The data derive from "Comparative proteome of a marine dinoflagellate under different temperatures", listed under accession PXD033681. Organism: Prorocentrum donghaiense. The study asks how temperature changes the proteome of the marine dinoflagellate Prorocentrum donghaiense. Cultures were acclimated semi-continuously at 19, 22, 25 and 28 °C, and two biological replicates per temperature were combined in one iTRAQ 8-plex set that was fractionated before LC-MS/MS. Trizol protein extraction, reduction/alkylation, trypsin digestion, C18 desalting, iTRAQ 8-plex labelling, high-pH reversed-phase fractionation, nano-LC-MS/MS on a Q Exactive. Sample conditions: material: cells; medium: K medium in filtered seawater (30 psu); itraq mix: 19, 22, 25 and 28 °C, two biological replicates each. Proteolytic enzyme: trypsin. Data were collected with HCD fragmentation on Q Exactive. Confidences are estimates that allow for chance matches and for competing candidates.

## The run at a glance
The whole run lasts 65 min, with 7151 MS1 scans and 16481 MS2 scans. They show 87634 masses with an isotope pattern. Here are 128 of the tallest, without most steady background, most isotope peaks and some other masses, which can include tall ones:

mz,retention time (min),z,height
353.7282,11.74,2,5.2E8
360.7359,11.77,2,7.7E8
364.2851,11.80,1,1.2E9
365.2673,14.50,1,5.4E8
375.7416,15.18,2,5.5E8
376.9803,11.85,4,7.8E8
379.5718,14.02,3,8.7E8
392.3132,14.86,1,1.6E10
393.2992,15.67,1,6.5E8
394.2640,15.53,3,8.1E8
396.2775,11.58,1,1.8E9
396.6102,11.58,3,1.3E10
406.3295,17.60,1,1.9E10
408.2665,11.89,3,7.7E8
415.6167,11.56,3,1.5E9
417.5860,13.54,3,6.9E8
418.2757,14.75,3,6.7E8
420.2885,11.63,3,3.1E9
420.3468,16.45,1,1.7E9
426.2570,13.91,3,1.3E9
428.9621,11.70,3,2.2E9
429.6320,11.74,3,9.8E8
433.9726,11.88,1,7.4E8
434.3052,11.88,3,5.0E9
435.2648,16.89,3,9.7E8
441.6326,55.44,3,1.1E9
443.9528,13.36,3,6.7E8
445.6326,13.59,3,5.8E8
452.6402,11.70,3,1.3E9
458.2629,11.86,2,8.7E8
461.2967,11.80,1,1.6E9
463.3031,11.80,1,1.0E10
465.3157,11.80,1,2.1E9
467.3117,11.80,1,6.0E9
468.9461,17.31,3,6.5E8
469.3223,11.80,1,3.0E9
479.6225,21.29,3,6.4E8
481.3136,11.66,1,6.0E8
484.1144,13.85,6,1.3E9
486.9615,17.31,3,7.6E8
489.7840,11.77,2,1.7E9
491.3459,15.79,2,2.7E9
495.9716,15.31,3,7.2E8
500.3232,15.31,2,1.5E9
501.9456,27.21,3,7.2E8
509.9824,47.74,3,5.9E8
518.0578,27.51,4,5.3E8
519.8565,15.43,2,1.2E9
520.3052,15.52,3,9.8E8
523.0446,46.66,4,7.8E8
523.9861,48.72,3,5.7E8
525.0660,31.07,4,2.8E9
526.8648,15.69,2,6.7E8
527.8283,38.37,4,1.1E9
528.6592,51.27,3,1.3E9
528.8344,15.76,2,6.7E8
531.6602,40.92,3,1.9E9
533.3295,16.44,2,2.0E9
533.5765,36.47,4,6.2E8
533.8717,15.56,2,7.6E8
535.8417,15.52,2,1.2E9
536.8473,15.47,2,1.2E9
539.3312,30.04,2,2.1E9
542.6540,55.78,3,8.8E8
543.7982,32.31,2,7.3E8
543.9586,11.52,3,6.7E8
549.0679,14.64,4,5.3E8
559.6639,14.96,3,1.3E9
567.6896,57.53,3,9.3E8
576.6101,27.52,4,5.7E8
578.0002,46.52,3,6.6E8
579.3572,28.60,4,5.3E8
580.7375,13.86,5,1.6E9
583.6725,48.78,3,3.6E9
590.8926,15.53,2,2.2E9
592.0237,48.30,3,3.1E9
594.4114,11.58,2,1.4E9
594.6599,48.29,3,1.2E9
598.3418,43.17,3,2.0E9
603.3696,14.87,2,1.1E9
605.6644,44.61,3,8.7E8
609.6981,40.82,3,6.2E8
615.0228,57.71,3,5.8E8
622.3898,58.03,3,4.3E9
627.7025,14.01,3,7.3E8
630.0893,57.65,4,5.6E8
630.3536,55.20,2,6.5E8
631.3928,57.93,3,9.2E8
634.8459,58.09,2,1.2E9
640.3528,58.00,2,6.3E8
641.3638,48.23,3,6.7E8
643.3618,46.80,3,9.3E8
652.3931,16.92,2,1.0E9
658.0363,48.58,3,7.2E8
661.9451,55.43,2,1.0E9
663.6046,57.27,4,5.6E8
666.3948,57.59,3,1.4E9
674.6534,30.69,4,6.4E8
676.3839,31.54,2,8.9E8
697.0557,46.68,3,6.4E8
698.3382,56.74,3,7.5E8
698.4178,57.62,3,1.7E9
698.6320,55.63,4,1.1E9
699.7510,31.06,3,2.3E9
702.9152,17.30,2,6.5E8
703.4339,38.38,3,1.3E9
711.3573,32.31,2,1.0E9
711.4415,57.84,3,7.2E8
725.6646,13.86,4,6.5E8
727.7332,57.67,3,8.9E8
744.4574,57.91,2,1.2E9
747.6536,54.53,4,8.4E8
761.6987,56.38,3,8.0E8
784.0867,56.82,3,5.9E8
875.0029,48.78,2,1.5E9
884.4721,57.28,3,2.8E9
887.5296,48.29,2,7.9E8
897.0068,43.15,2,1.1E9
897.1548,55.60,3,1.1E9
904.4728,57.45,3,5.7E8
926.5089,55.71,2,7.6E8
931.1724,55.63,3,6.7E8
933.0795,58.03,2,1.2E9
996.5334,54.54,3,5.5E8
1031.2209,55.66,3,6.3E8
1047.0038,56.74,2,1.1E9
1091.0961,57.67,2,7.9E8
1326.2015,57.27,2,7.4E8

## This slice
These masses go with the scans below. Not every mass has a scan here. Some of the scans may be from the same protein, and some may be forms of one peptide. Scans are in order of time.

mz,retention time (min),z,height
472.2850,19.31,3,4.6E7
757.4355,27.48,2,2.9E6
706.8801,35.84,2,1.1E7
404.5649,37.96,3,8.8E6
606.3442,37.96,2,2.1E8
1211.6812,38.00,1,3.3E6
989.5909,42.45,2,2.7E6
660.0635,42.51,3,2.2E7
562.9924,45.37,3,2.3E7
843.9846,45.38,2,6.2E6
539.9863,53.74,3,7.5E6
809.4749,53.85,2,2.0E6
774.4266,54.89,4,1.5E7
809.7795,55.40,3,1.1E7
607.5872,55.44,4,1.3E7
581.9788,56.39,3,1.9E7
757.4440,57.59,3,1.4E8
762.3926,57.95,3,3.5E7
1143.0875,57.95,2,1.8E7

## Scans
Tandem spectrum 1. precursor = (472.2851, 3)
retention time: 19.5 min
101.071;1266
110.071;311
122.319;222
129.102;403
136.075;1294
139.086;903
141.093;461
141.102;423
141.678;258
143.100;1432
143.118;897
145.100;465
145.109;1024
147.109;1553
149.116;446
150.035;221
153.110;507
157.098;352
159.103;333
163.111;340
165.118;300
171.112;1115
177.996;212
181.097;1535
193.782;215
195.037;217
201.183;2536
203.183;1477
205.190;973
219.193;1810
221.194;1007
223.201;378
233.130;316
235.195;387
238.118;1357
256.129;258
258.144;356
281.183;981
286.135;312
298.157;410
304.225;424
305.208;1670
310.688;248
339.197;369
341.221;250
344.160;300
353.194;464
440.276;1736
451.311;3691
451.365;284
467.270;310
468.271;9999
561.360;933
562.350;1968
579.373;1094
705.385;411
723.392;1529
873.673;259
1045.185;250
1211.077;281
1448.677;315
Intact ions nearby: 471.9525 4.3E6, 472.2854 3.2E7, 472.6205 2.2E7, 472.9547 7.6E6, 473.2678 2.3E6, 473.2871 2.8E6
Proposed sequence: unidentified

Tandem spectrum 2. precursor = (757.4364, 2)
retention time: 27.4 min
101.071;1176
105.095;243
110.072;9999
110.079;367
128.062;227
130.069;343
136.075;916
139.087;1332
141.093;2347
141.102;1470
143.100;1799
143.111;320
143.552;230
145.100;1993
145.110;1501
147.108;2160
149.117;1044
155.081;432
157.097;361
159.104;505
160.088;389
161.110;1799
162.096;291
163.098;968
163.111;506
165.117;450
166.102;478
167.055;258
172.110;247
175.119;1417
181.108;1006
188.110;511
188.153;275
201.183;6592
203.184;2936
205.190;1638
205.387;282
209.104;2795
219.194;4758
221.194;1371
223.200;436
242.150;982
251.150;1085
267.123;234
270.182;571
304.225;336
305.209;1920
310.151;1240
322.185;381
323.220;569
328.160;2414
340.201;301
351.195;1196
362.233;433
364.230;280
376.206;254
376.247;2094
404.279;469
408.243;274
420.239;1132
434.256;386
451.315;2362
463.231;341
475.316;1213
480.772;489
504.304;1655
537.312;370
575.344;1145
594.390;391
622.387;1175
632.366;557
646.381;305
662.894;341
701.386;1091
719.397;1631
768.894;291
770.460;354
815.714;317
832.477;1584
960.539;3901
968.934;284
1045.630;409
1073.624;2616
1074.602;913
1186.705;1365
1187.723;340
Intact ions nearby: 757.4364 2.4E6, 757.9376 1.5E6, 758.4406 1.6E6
Proposed sequence: [iTRAQ8plex]-AQAGSIQIIHAT
Confidence in the match: 0.99
Runners-up: none
Fragment matches:
mz,ion
101.071,imm. Q
110.072,imm. H
305.209,tag ion
310.151,y3-H2O
322.185,int. IHA
328.160,y3
364.230,int. IIH
376.247,b1
504.304,b2
575.344,b3
632.366,b4
701.386,b5-H2O
719.397,b5
832.477,b6
960.539,b7
1045.630,a8
1073.624,b8
1186.705,b9

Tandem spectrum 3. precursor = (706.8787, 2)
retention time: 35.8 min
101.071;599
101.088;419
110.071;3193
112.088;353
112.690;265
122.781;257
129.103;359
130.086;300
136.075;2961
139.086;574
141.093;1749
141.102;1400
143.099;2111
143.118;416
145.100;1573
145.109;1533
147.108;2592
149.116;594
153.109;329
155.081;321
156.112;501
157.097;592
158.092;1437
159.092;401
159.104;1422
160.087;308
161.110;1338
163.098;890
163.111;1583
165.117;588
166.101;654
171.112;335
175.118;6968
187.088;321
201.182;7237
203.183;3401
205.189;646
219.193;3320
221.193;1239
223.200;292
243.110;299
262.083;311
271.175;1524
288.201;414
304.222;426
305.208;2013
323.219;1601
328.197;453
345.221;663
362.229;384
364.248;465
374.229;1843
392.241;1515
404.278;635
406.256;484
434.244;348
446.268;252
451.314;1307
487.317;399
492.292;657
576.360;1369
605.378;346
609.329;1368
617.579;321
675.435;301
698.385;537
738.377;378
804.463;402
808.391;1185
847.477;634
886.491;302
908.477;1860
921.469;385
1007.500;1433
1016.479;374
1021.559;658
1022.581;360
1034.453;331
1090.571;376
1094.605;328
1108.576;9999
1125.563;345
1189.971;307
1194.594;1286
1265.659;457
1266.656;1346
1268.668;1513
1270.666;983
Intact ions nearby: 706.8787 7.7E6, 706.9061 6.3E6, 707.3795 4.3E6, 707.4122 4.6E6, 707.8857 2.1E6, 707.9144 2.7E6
Proposed sequence: [iTRAQ8plex]-TC[Carbamidomethyl]NQLFGLR
Confidence in the match: 0.90
Runners-up: none
Fragment matches:
mz,ion
101.071,imm. Q
112.088,imm. R-NH3
158.092,y1-NH3
175.118,y1
271.175,y2-NH3
288.201,y2
328.197,y3-NH3
345.221,y3
406.256,b1
492.292,y4
605.378,y5
808.391,b4
847.477,y7
921.469,b5
1007.500,y8
1125.563,b7

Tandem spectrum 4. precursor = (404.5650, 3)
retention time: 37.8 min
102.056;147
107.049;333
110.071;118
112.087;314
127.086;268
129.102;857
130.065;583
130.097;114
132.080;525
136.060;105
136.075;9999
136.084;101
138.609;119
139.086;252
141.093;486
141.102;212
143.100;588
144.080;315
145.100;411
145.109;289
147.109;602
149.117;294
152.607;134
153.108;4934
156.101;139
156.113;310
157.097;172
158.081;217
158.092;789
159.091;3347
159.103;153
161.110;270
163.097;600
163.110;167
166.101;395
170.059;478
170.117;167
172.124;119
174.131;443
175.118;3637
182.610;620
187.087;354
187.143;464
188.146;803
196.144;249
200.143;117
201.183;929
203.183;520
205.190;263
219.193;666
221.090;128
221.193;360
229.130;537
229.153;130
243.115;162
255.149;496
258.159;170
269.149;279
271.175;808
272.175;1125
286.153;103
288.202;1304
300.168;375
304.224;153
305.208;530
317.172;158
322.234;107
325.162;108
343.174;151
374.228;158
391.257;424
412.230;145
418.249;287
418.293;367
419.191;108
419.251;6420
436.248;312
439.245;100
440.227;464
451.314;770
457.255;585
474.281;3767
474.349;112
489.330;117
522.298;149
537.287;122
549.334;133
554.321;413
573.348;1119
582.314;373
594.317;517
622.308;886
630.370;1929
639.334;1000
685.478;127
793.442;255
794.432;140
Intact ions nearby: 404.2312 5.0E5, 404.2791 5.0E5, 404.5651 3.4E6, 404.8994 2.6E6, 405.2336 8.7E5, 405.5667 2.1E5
Proposed sequence: [iTRAQ8plex]-NYGVWLR
Confidence in the match: 0.99
Runners-up: none
Fragment matches:
mz,ion
112.087,imm. R-NH3
129.102,int. GV-CO
136.075,imm. Y
157.097,int. GV
158.092,y1-NH3
159.091,imm. W
175.118,y1
221.090,int. YG
229.130,y3-NH3(2+)
258.159,int. VW-CO
271.175,y2-NH3
272.175,int. WL-CO
286.153,int. VW
288.202,y2
300.168,int. WL
343.174,int. GVW
391.257,a1
419.251,b1
457.255,y3-NH3
474.281,y3
554.321,a2
573.348,y4
582.314,b2
622.308,b3-NH3
630.370,y5
639.334,b3

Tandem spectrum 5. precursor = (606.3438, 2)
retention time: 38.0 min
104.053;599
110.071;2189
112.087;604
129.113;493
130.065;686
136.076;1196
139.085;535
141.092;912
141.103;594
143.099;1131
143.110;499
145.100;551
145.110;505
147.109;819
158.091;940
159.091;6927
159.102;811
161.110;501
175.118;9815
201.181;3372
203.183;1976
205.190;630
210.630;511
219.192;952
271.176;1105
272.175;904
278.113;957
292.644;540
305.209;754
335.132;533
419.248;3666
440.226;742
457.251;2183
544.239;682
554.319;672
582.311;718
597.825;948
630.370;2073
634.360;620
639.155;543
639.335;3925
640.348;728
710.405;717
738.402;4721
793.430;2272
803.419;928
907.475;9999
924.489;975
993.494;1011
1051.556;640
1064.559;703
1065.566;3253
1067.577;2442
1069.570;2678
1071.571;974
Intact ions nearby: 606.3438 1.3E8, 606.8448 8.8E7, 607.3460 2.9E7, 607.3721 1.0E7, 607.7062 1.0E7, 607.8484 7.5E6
The same neutral mass as scan 4, in a different charge state and at about the same time. Recurring here: that scan's b1, b2, b3, y1 and y5.
Proposed sequence: [iTRAQ8plex]-NYGVWLR
Confidence in the match: 0.99
Runners-up: none
Fragment matches:
mz,ion
112.087,imm. R-NH3
129.113,imm. R
136.076,imm. Y
158.091,y1-NH3
159.091,imm. W
175.118,y1
271.176,y2-NH3
305.209,tag ion
419.248,b1
457.251,y3-NH3
554.319,a2
582.311,b2
597.825,precursor-NH3(2+)
630.370,y5
639.335,b3
710.405,a4
738.402,b4
793.430,y6
907.475,b5-NH3
924.489,b5

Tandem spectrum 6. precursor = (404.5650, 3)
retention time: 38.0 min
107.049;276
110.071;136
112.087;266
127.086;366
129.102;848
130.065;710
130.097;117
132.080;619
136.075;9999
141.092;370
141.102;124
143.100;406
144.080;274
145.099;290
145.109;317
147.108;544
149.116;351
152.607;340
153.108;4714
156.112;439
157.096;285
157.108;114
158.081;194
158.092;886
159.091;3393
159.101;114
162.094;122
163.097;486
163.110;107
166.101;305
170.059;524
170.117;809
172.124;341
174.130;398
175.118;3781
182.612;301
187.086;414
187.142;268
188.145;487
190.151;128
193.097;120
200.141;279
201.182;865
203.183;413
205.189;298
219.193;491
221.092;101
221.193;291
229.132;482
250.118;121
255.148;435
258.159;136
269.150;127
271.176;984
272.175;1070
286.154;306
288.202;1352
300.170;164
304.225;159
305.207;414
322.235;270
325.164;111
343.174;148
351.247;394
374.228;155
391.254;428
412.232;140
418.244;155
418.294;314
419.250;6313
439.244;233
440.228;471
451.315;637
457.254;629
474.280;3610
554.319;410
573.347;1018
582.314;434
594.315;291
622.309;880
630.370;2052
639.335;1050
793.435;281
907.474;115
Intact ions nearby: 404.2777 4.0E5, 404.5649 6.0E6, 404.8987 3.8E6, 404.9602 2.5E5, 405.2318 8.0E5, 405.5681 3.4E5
Same precursor as scan 4 and at about the same time. The peaks in common include scan 4's b1, b2, b3, y1, y2, y3, y4 and y5.
Proposed sequence: [iTRAQ8plex]-NYGVWLR
Confidence in the match: 0.99
Runners-up: none
Fragment matches:
mz,ion
112.087,imm. R-NH3
129.102,int. GV-CO
136.075,imm. Y
157.096,int. GV
157.108,y1-H2O
158.092,y1-NH3
159.091,imm. W
175.118,y1
193.097,int. YG-CO
221.092,int. YG
229.132,y3-NH3(2+)
258.159,int. VW-CO
271.176,y2-NH3
272.175,int. WL-CO
286.154,int. VW
288.202,y2
300.170,int. WL
343.174,int. GVW
391.254,a1
419.250,b1
457.254,y3-NH3
474.280,y3
554.319,a2
573.347,y4
582.314,b2
622.309,b3-NH3
630.370,y5
639.335,b3
793.435,y6

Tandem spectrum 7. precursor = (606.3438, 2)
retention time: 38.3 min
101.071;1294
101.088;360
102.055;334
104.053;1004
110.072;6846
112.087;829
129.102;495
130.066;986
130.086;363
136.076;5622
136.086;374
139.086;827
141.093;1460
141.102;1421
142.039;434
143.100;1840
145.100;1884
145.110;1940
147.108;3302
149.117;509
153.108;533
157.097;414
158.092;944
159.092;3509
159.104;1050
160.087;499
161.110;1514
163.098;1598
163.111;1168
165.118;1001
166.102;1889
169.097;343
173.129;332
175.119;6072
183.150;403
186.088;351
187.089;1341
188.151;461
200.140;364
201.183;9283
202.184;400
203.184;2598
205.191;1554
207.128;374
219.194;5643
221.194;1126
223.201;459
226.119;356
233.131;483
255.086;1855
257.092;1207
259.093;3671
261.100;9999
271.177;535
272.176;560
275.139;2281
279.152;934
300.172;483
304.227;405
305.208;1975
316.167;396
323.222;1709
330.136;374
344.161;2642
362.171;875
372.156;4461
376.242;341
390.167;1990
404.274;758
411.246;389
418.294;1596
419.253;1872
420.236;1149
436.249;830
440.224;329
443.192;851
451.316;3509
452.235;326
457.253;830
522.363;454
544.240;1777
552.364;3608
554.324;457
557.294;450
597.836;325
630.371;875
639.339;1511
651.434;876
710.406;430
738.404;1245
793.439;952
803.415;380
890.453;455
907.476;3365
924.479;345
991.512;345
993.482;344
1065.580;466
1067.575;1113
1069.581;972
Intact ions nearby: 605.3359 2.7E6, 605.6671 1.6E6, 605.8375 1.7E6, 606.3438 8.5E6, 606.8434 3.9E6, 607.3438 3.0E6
Same precursor as scan 5 and at about the same time. The peaks in common include scan 5's b1, b3, b4, b5, y1, y5 and y6.
Proposed sequence: [iTRAQ8plex]-NYGVWLR
Confidence in the match: 0.99
Runners-up: none
Fragment matches:
mz,ion
112.087,imm. R-NH3
136.076,imm. Y
158.092,y1-NH3
159.092,imm. W
175.119,y1
271.177,y2-NH3
419.253,b1
457.253,y3-NH3
554.324,a2
597.836,precursor-NH3(2+)
630.371,y5
639.339,b3
738.404,b4
793.439,y6
907.476,b5-NH3
924.479,b5

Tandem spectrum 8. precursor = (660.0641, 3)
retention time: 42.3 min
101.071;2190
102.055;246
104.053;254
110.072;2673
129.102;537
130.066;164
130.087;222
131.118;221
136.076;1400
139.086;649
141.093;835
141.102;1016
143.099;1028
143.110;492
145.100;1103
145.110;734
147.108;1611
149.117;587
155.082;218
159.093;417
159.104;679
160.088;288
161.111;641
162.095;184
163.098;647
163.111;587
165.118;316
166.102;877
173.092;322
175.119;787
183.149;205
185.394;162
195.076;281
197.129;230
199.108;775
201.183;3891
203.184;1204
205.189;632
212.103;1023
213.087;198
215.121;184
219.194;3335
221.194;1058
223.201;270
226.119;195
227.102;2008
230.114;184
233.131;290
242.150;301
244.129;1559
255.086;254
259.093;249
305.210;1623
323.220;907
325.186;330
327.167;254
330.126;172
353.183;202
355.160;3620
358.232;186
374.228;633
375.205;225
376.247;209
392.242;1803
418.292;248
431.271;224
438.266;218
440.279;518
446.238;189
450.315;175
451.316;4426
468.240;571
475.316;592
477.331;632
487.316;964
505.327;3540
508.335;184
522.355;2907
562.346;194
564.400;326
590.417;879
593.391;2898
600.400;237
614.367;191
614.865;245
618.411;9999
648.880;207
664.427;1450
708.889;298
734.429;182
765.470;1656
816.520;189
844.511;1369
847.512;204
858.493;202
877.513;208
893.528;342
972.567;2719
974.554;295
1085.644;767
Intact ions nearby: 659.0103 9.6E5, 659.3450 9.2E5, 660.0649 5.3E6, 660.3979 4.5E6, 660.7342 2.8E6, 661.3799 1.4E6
Proposed sequence: [iTRAQ8plex]-SLLPEQLQTAAAK[iTRAQ8plex]
Confidence in the match: 0.99
Runners-up: none
Fragment matches:
mz,ion
101.071,imm. Q
102.055,imm. E
155.082,int. TA-H2O
173.092,int. TA
199.108,int. PE-CO
212.103,int. QT-H2O
226.119,int. TAA-H2O
227.102,int. PE
230.114,int. QT
242.150,int. QL
244.129,int. TAA
305.210,tag ion
355.160,int. PEQ
392.242,b1
438.266,y6-H2O(2+)
451.316,y1
468.240,int. LPEQ
477.331,a2
487.316,b2-H2O
505.327,b2
522.355,y2
590.417,a3
593.391,y3
600.400,b3-H2O
618.411,b3
664.427,y4
765.470,y5
844.511,b5
893.528,y6
972.567,b6
1085.644,b7

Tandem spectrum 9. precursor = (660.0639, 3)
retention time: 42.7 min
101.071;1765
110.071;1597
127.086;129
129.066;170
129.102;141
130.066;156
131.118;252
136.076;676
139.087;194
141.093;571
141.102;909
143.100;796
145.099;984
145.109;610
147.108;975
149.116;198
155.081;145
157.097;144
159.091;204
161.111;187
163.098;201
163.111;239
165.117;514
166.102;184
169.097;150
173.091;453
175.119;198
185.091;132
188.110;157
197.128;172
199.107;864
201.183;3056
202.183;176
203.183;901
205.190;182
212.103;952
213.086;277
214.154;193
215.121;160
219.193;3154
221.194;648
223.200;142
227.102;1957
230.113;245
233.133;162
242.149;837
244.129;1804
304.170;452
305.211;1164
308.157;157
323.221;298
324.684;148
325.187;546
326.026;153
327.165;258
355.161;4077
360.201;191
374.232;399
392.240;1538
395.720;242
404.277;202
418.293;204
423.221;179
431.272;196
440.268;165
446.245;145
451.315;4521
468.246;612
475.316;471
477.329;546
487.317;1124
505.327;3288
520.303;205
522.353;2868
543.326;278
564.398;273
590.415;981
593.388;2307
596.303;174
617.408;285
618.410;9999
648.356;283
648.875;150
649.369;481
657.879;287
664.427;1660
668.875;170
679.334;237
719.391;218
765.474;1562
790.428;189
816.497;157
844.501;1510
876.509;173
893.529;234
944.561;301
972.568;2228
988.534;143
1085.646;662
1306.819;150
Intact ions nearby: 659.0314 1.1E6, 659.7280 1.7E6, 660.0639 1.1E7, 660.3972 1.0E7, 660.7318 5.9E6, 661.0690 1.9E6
Same precursor as scan 8 and at about the same time. Shared peaks include that scan's b6, b7, y1, y2, y3, y4, y5 and y6.
Proposed sequence: [iTRAQ8plex]-SLLPEQLQTAAAK[iTRAQ8plex]
Confidence in the match: 0.99
Runners-up: none
Fragment matches:
mz,ion
101.071,imm. Q
155.081,int. TA-H2O
173.091,int. TA
199.107,int. PE-CO
212.103,int. QT-H2O
214.154,int. QL-CO
227.102,int. PE
230.113,int. QT
242.149,int. QL
244.129,int. TAA
305.211,tag ion
355.161,int. PEQ
374.232,y5-H2O(2+)
392.240,b1
451.315,y1
468.246,int. LPEQ
477.329,a2
487.317,b2-H2O
505.327,b2
522.353,y2
590.415,a3
593.388,y3
596.303,int. PEQLQ
618.410,b3
664.427,y4
765.474,y5
844.501,b5
876.509,y6-NH3
893.529,y6
944.561,a6
972.568,b6
1085.646,b7

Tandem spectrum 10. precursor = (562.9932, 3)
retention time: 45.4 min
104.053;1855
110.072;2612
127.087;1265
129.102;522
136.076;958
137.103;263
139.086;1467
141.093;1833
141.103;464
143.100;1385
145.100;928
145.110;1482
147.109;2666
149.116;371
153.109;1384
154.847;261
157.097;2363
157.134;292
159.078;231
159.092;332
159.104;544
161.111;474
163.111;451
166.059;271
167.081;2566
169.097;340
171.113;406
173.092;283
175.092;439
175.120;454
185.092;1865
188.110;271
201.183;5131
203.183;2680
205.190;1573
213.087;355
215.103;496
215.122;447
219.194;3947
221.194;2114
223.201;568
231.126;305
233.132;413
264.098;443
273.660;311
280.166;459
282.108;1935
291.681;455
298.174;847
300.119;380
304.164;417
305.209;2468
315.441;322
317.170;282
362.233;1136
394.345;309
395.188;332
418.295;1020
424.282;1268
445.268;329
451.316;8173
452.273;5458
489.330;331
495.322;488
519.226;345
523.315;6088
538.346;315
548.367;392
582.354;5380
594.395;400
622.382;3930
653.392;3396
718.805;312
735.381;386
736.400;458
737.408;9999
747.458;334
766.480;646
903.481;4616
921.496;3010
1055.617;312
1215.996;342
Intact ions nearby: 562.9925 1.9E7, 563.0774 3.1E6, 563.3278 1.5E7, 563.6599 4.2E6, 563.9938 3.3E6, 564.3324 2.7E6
Proposed sequence: [iTRAQ8plex]-FAVDPSLAMK[iTRAQ8plex]
Confidence in the match: 0.98
Runners-up: none
Fragment matches:
mz,ion
104.053,imm. M
157.097,int. PS-CO
167.081,int. PS-H2O
171.113,int. AV
185.092,int. PS
213.087,int. DP
215.103,int. VD
280.166,int. PSL-H2O
282.108,int. DPS-H2O
291.681,y2(2+)
298.174,int. PSL
300.119,int. DPS
305.209,tag ion
424.282,a1
451.316,y1
452.273,b1
495.322,a2
523.315,b2
582.354,y2
594.395,a3
622.382,b3
653.392,y3
737.408,b4
766.480,y4
903.481,b6-H2O
921.496,b6

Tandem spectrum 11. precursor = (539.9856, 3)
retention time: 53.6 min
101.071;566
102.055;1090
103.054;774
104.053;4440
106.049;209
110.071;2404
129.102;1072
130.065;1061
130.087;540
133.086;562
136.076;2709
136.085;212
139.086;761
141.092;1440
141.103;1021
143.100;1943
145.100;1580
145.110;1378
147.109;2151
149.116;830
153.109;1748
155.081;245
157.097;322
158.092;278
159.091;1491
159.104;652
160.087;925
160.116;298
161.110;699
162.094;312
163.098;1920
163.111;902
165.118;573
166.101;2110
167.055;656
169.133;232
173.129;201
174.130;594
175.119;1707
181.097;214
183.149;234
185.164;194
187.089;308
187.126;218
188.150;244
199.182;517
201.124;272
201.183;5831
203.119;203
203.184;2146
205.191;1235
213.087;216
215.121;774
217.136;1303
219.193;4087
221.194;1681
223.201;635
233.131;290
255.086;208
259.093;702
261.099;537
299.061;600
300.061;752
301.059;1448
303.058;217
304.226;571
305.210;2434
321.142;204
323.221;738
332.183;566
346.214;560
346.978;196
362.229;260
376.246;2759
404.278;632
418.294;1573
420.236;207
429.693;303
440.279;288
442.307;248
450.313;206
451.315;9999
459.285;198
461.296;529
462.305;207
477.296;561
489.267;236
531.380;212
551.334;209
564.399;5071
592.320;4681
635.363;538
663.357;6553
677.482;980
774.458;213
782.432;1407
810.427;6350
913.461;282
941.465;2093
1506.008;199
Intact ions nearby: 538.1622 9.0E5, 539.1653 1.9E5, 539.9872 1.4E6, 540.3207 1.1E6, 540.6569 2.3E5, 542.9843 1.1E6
Proposed sequence: [iTRAQ8plex]-ATDAFMILK[iTRAQ8plex]
Confidence in the match: 0.99
Runners-up: none
Fragment matches:
mz,ion
104.053,imm. M
305.210,tag ion
376.246,b1
451.315,y1
459.285,b2-H2O
477.296,b2
564.399,y2
592.320,b3
635.363,a4
663.357,b4
677.482,y3
782.432,a5
810.427,b5
941.465,b6

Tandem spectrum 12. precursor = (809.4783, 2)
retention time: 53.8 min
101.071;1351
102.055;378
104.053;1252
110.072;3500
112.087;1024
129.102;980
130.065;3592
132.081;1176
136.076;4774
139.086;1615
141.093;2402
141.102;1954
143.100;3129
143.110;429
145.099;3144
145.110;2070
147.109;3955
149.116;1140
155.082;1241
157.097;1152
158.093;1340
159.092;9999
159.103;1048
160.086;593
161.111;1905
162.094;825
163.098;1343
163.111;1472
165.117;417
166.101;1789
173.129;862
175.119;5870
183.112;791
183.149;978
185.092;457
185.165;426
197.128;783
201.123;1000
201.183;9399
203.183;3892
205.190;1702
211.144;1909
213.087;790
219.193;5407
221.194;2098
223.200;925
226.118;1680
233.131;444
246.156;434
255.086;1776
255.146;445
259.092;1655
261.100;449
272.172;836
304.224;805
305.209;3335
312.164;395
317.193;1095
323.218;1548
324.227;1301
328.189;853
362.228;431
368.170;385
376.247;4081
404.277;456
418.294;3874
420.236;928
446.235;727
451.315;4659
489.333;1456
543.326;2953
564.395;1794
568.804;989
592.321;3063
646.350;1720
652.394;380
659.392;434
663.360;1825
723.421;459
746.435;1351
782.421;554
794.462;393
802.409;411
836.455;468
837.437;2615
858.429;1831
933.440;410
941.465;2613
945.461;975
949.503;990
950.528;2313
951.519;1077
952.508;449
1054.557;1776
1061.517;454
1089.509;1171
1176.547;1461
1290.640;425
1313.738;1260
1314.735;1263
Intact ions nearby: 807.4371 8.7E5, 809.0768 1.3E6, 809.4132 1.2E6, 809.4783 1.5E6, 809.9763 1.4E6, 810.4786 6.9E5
Same neutral mass as scan 11, in a different charge state and at about the same time. Shared peaks include scan 11's b1, b3, b4, b6, y1 and y2.
Proposed sequence: [iTRAQ8plex]-ATDAFMILK[iTRAQ8plex]
Confidence in the match: 0.90
Runners-up: none
Fragment matches:
mz,ion
104.053,imm. M
305.209,tag ion
376.247,b1
451.315,y1
564.395,y2
592.321,b3
663.360,b4
941.465,b6
1054.557,b7

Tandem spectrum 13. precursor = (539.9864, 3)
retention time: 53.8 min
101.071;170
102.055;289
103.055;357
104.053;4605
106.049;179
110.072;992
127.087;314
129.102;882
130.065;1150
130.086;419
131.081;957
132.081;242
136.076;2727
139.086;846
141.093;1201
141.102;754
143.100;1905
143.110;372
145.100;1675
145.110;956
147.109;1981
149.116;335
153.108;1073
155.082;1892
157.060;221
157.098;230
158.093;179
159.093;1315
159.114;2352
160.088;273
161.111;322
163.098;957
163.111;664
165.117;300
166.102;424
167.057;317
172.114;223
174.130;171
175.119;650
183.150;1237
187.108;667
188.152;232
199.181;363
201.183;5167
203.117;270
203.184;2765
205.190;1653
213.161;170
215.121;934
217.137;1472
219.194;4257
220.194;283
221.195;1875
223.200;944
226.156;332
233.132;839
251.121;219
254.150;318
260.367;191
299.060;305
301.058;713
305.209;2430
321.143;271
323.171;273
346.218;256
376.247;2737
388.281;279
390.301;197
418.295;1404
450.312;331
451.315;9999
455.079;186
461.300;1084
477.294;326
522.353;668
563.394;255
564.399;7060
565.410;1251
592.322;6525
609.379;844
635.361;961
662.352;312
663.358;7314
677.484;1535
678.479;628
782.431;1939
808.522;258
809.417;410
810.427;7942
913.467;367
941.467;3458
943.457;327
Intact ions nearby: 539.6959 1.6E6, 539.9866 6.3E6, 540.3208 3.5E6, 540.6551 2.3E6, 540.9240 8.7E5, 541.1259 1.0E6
Same precursor as scan 11 and at about the same time. Recurring here: scan 11's b2, b3, b4, b5, b6, y1, y2 and y3.
Proposed sequence: [iTRAQ8plex]-ATDAFMILK[iTRAQ8plex]
Confidence in the match: 0.99
Runners-up: none
Fragment matches:
mz,ion
104.053,imm. M
305.209,tag ion
376.247,b1
451.315,y1
477.294,b2
564.399,y2
592.322,b3
635.361,a4
663.358,b4
677.484,y3
782.431,a5
808.522,y4
810.427,b5
913.467,a6
941.467,b6

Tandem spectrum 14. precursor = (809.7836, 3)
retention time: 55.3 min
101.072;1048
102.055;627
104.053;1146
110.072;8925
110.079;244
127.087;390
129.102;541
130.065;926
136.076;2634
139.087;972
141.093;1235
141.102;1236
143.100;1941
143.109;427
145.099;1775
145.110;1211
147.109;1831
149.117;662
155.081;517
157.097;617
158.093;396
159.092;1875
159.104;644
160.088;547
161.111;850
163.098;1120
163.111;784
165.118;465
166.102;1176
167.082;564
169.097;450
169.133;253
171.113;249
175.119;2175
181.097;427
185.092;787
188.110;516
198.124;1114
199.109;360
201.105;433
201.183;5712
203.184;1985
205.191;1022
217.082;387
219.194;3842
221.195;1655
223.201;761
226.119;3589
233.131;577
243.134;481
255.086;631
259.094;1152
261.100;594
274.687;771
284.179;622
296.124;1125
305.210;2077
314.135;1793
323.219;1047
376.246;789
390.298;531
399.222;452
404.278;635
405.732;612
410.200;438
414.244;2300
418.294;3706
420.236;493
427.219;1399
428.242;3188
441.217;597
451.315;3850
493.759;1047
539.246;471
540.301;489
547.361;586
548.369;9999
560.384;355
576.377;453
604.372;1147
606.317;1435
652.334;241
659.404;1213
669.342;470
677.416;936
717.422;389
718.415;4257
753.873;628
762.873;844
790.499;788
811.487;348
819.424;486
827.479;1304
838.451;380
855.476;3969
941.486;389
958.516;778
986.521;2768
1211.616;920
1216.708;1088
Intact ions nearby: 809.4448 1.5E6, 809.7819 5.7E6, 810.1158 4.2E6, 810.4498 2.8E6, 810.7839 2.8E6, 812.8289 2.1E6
Proposed sequence: [iTRAQ8plex]-LWNHMPQPSELLEPK[iTRAQ8plex]
Confidence in the match: 0.99
Runners-up: none
Fragment matches:
mz,ion
101.072,imm. Q
102.055,imm. E
104.053,imm. M
110.072,imm. H
157.097,int. PS-CO
159.092,imm. W
167.082,int. PS-H2O
185.092,int. PS
198.124,int. PQ-CO
217.082,int. SE
226.119,int. PQ
243.134,int. EL
274.687,y2(2+)
296.124,int. PSE-H2O
305.210,tag ion
314.135,int. PSE
390.298,a1
410.200,int. PQPS
418.294,b1
427.219,int. PSEL
428.242,b4(2+)
451.315,y1
493.759,b5(2+)
539.246,int. PQPSE
540.301,int. PSELL
548.369,y2
576.377,a2
604.372,b2
606.317,b7(2+)
659.404,y3-H2O
669.342,int. PSELLE
677.416,y3
718.415,b3
753.873,b10-H2O(2+)
762.873,b10(2+)
790.499,y4
819.424,b11(2+)
827.479,a4
838.451,b4-NH3
855.476,b4
958.516,a5
986.521,b5
1211.616,b7
1216.708,y8

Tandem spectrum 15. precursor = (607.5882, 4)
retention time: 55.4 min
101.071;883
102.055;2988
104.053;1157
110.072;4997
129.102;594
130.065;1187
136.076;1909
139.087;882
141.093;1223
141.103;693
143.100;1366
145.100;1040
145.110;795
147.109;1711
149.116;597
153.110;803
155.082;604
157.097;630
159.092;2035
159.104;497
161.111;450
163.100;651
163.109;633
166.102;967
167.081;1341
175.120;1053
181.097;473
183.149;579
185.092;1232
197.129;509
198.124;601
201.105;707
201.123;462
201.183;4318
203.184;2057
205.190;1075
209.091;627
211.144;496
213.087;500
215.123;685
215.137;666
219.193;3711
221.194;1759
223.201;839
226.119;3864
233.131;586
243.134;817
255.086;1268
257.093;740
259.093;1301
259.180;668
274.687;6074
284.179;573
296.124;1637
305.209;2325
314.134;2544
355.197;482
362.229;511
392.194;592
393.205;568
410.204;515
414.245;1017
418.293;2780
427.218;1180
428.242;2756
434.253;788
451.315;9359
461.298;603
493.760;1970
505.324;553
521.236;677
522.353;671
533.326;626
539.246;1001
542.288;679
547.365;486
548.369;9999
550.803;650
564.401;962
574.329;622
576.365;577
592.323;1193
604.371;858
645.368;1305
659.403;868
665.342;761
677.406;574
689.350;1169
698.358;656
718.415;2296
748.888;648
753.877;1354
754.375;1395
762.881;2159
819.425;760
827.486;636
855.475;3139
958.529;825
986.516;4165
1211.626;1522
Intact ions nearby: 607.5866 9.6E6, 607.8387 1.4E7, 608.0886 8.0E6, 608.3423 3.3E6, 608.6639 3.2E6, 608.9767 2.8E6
The same neutral mass as scan 14, at another charge and at about the same time. Recurring here: that scan's b5(2+), b7, b10(2+), b11(2+), y1, y2, y2(2+) and y3.
Proposed sequence: [iTRAQ8plex]-LWNHMPQPSELLEPK[iTRAQ8plex]
Confidence in the match: 0.99
Runners-up: none
Fragment matches:
mz,ion
101.071,imm. Q
102.055,imm. E
104.053,imm. M
110.072,imm. H
157.097,int. PS-CO
159.092,imm. W
167.081,int. PS-H2O
185.092,int. PS
198.124,int. PQ-CO
215.137,int. EL-CO
226.119,int. PQ
243.134,int. EL
274.687,y2(2+)
296.124,int. PSE-H2O
305.209,tag ion
314.134,int. PSE
410.204,int. PQPS
418.293,b1
427.218,int. PSEL
428.242,b4(2+)
451.315,y1
493.760,b5(2+)
539.246,int. PQPSE
542.288,b6(2+)
548.369,y2
604.371,b2
659.403,y3-H2O
677.406,y3
689.350,b9-H2O(2+)
698.358,b9(2+)
718.415,b3
753.877,b10-H2O(2+)
754.375,b10-NH3(2+)
762.881,b10(2+)
819.425,b11(2+)
855.475,b4
986.516,b5
1211.626,b7

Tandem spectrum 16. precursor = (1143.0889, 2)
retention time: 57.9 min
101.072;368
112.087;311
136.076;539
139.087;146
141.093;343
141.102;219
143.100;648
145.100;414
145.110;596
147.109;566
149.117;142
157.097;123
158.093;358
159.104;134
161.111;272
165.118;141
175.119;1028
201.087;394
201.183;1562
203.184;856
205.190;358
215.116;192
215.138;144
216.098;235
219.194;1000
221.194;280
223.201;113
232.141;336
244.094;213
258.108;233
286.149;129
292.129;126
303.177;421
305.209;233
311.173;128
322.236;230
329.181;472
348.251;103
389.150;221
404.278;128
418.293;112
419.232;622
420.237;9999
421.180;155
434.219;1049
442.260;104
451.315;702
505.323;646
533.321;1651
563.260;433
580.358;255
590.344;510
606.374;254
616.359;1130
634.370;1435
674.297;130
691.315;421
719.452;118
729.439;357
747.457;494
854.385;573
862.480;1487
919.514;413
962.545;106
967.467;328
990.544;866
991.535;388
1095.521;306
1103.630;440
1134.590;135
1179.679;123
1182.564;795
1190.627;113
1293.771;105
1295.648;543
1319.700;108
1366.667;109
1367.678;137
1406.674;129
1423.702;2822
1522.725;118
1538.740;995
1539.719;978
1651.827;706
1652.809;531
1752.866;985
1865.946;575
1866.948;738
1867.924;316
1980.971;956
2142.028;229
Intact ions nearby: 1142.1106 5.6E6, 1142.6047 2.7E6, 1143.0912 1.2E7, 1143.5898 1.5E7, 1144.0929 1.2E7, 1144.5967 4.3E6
Proposed sequence: [iTRAQ8plex]-DITIN[Deamidated]GAISQLYQEMAGR
Confidence in the match: 0.99
Runners-up: none
Fragment matches:
mz,ion
101.072,imm. Q
112.087,imm. R-NH3
136.076,imm. Y
158.093,y1-NH3
175.119,y1
215.116,y2-NH3
215.138,int. IT
216.098,int. SQ
232.141,y2
244.094,int. N[Deamidated]GA
258.108,int. QE
286.149,y3-NH3
292.129,int. YQ
303.177,y3
311.173,int. ISQ-H2O
329.181,int. ISQ
389.150,int. QEM
420.237,b1
434.219,y4
505.323,a2
533.321,b2
563.260,y5
606.374,a3
616.359,b3-H2O
634.370,b3
674.297,y6-NH3
691.315,y6
729.439,b4-H2O
747.457,b4
854.385,y7
862.480,b5
919.514,b6
962.545,a7
967.467,y8
990.544,b7
1095.521,y9
1103.630,b8
1134.590,precursor-NH3(2+)
1182.564,y10
1295.648,y11
1366.667,y12
1367.678,y12+i
1406.674,y13-NH3
1423.702,y13
1538.740,y14
1651.827,y15
1752.866,y16
1865.946,y17
1866.948,y17+i

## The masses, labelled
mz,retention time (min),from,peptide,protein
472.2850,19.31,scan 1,not assigned,-
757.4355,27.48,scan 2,[iTRAQ8plex]-AQAGSIQIIHAT,Large ribosomal subunit protein eL20 domain-containing protein (A0ABN9TCB2)
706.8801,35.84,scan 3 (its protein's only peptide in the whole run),[iTRAQ8plex]-TC[Carbamidomethyl]NQLFGLR,UTP--glucose-1-phosphate uridylyltransferase (A0ABN9RD88) (rests on one peptide)
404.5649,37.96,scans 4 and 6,[iTRAQ8plex]-NYGVWLR,Large ribosomal subunit protein eL20 domain-containing protein (A0ABN9TCB2)
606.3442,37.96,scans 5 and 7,[iTRAQ8plex]-NYGVWLR,Large ribosomal subunit protein eL20 domain-containing protein (A0ABN9TCB2)
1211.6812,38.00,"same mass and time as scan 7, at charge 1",[iTRAQ8plex]-NYGVWLR,Large ribosomal subunit protein eL20 domain-containing protein (A0ABN9TCB2)
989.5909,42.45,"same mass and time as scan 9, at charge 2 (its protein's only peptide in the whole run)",[iTRAQ8plex]-SLLPEQLQTAAAK[iTRAQ8plex],1-deoxy-D-xylulose-5-phosphate synthase (A0ABN9P6K0) (rests on one peptide)
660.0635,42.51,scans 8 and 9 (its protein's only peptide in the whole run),[iTRAQ8plex]-SLLPEQLQTAAAK[iTRAQ8plex],1-deoxy-D-xylulose-5-phosphate synthase (A0ABN9P6K0) (rests on one peptide)
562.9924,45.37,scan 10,[iTRAQ8plex]-FAVDPSLAMK[iTRAQ8plex],Large ribosomal subunit protein eL20 domain-containing protein (A0ABN9TCB2)
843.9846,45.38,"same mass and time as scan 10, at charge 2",[iTRAQ8plex]-FAVDPSLAMK[iTRAQ8plex],Large ribosomal subunit protein eL20 domain-containing protein (A0ABN9TCB2)
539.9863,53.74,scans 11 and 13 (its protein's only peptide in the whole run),[iTRAQ8plex]-ATDAFMILK[iTRAQ8plex],J domain-containing protein (A0ABN9UQL9) (rests on one peptide)
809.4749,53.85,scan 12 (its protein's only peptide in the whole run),[iTRAQ8plex]-ATDAFMILK[iTRAQ8plex],J domain-containing protein (A0ABN9UQL9) (rests on one peptide)
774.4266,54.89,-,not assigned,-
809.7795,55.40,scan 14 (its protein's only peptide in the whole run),[iTRAQ8plex]-LWNHMPQPSELLEPK[iTRAQ8plex],Uncharacterized protein (A0ABN9T5A7) (rests on one peptide)
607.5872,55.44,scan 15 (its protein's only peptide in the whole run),[iTRAQ8plex]-LWNHMPQPSELLEPK[iTRAQ8plex],Uncharacterized protein (A0ABN9T5A7) (rests on one peptide)
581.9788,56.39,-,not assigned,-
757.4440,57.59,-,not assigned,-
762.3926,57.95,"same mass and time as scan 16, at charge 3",[iTRAQ8plex]-DITIN[Deamidated]GAISQLYQEMAGR,Large ribosomal subunit protein eL20 domain-containing protein (A0ABN9TCB2)
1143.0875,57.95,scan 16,[iTRAQ8plex]-DITIN[Deamidated]GAISQLYQEMAGR,Large ribosomal subunit protein eL20 domain-containing protein (A0ABN9TCB2)

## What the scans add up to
- Scans 2, 4, 5, 6, 7, 10 and 16: 4 peptides of Large ribosomal subunit protein eL20 domain-containing protein (PCOR1329_LOCUS37321, A0ABN9TCB2, Prorocentrum cordatum). These scans cover residues 4-13, 110-116, 132-149 and 152-163 of its 212 residues.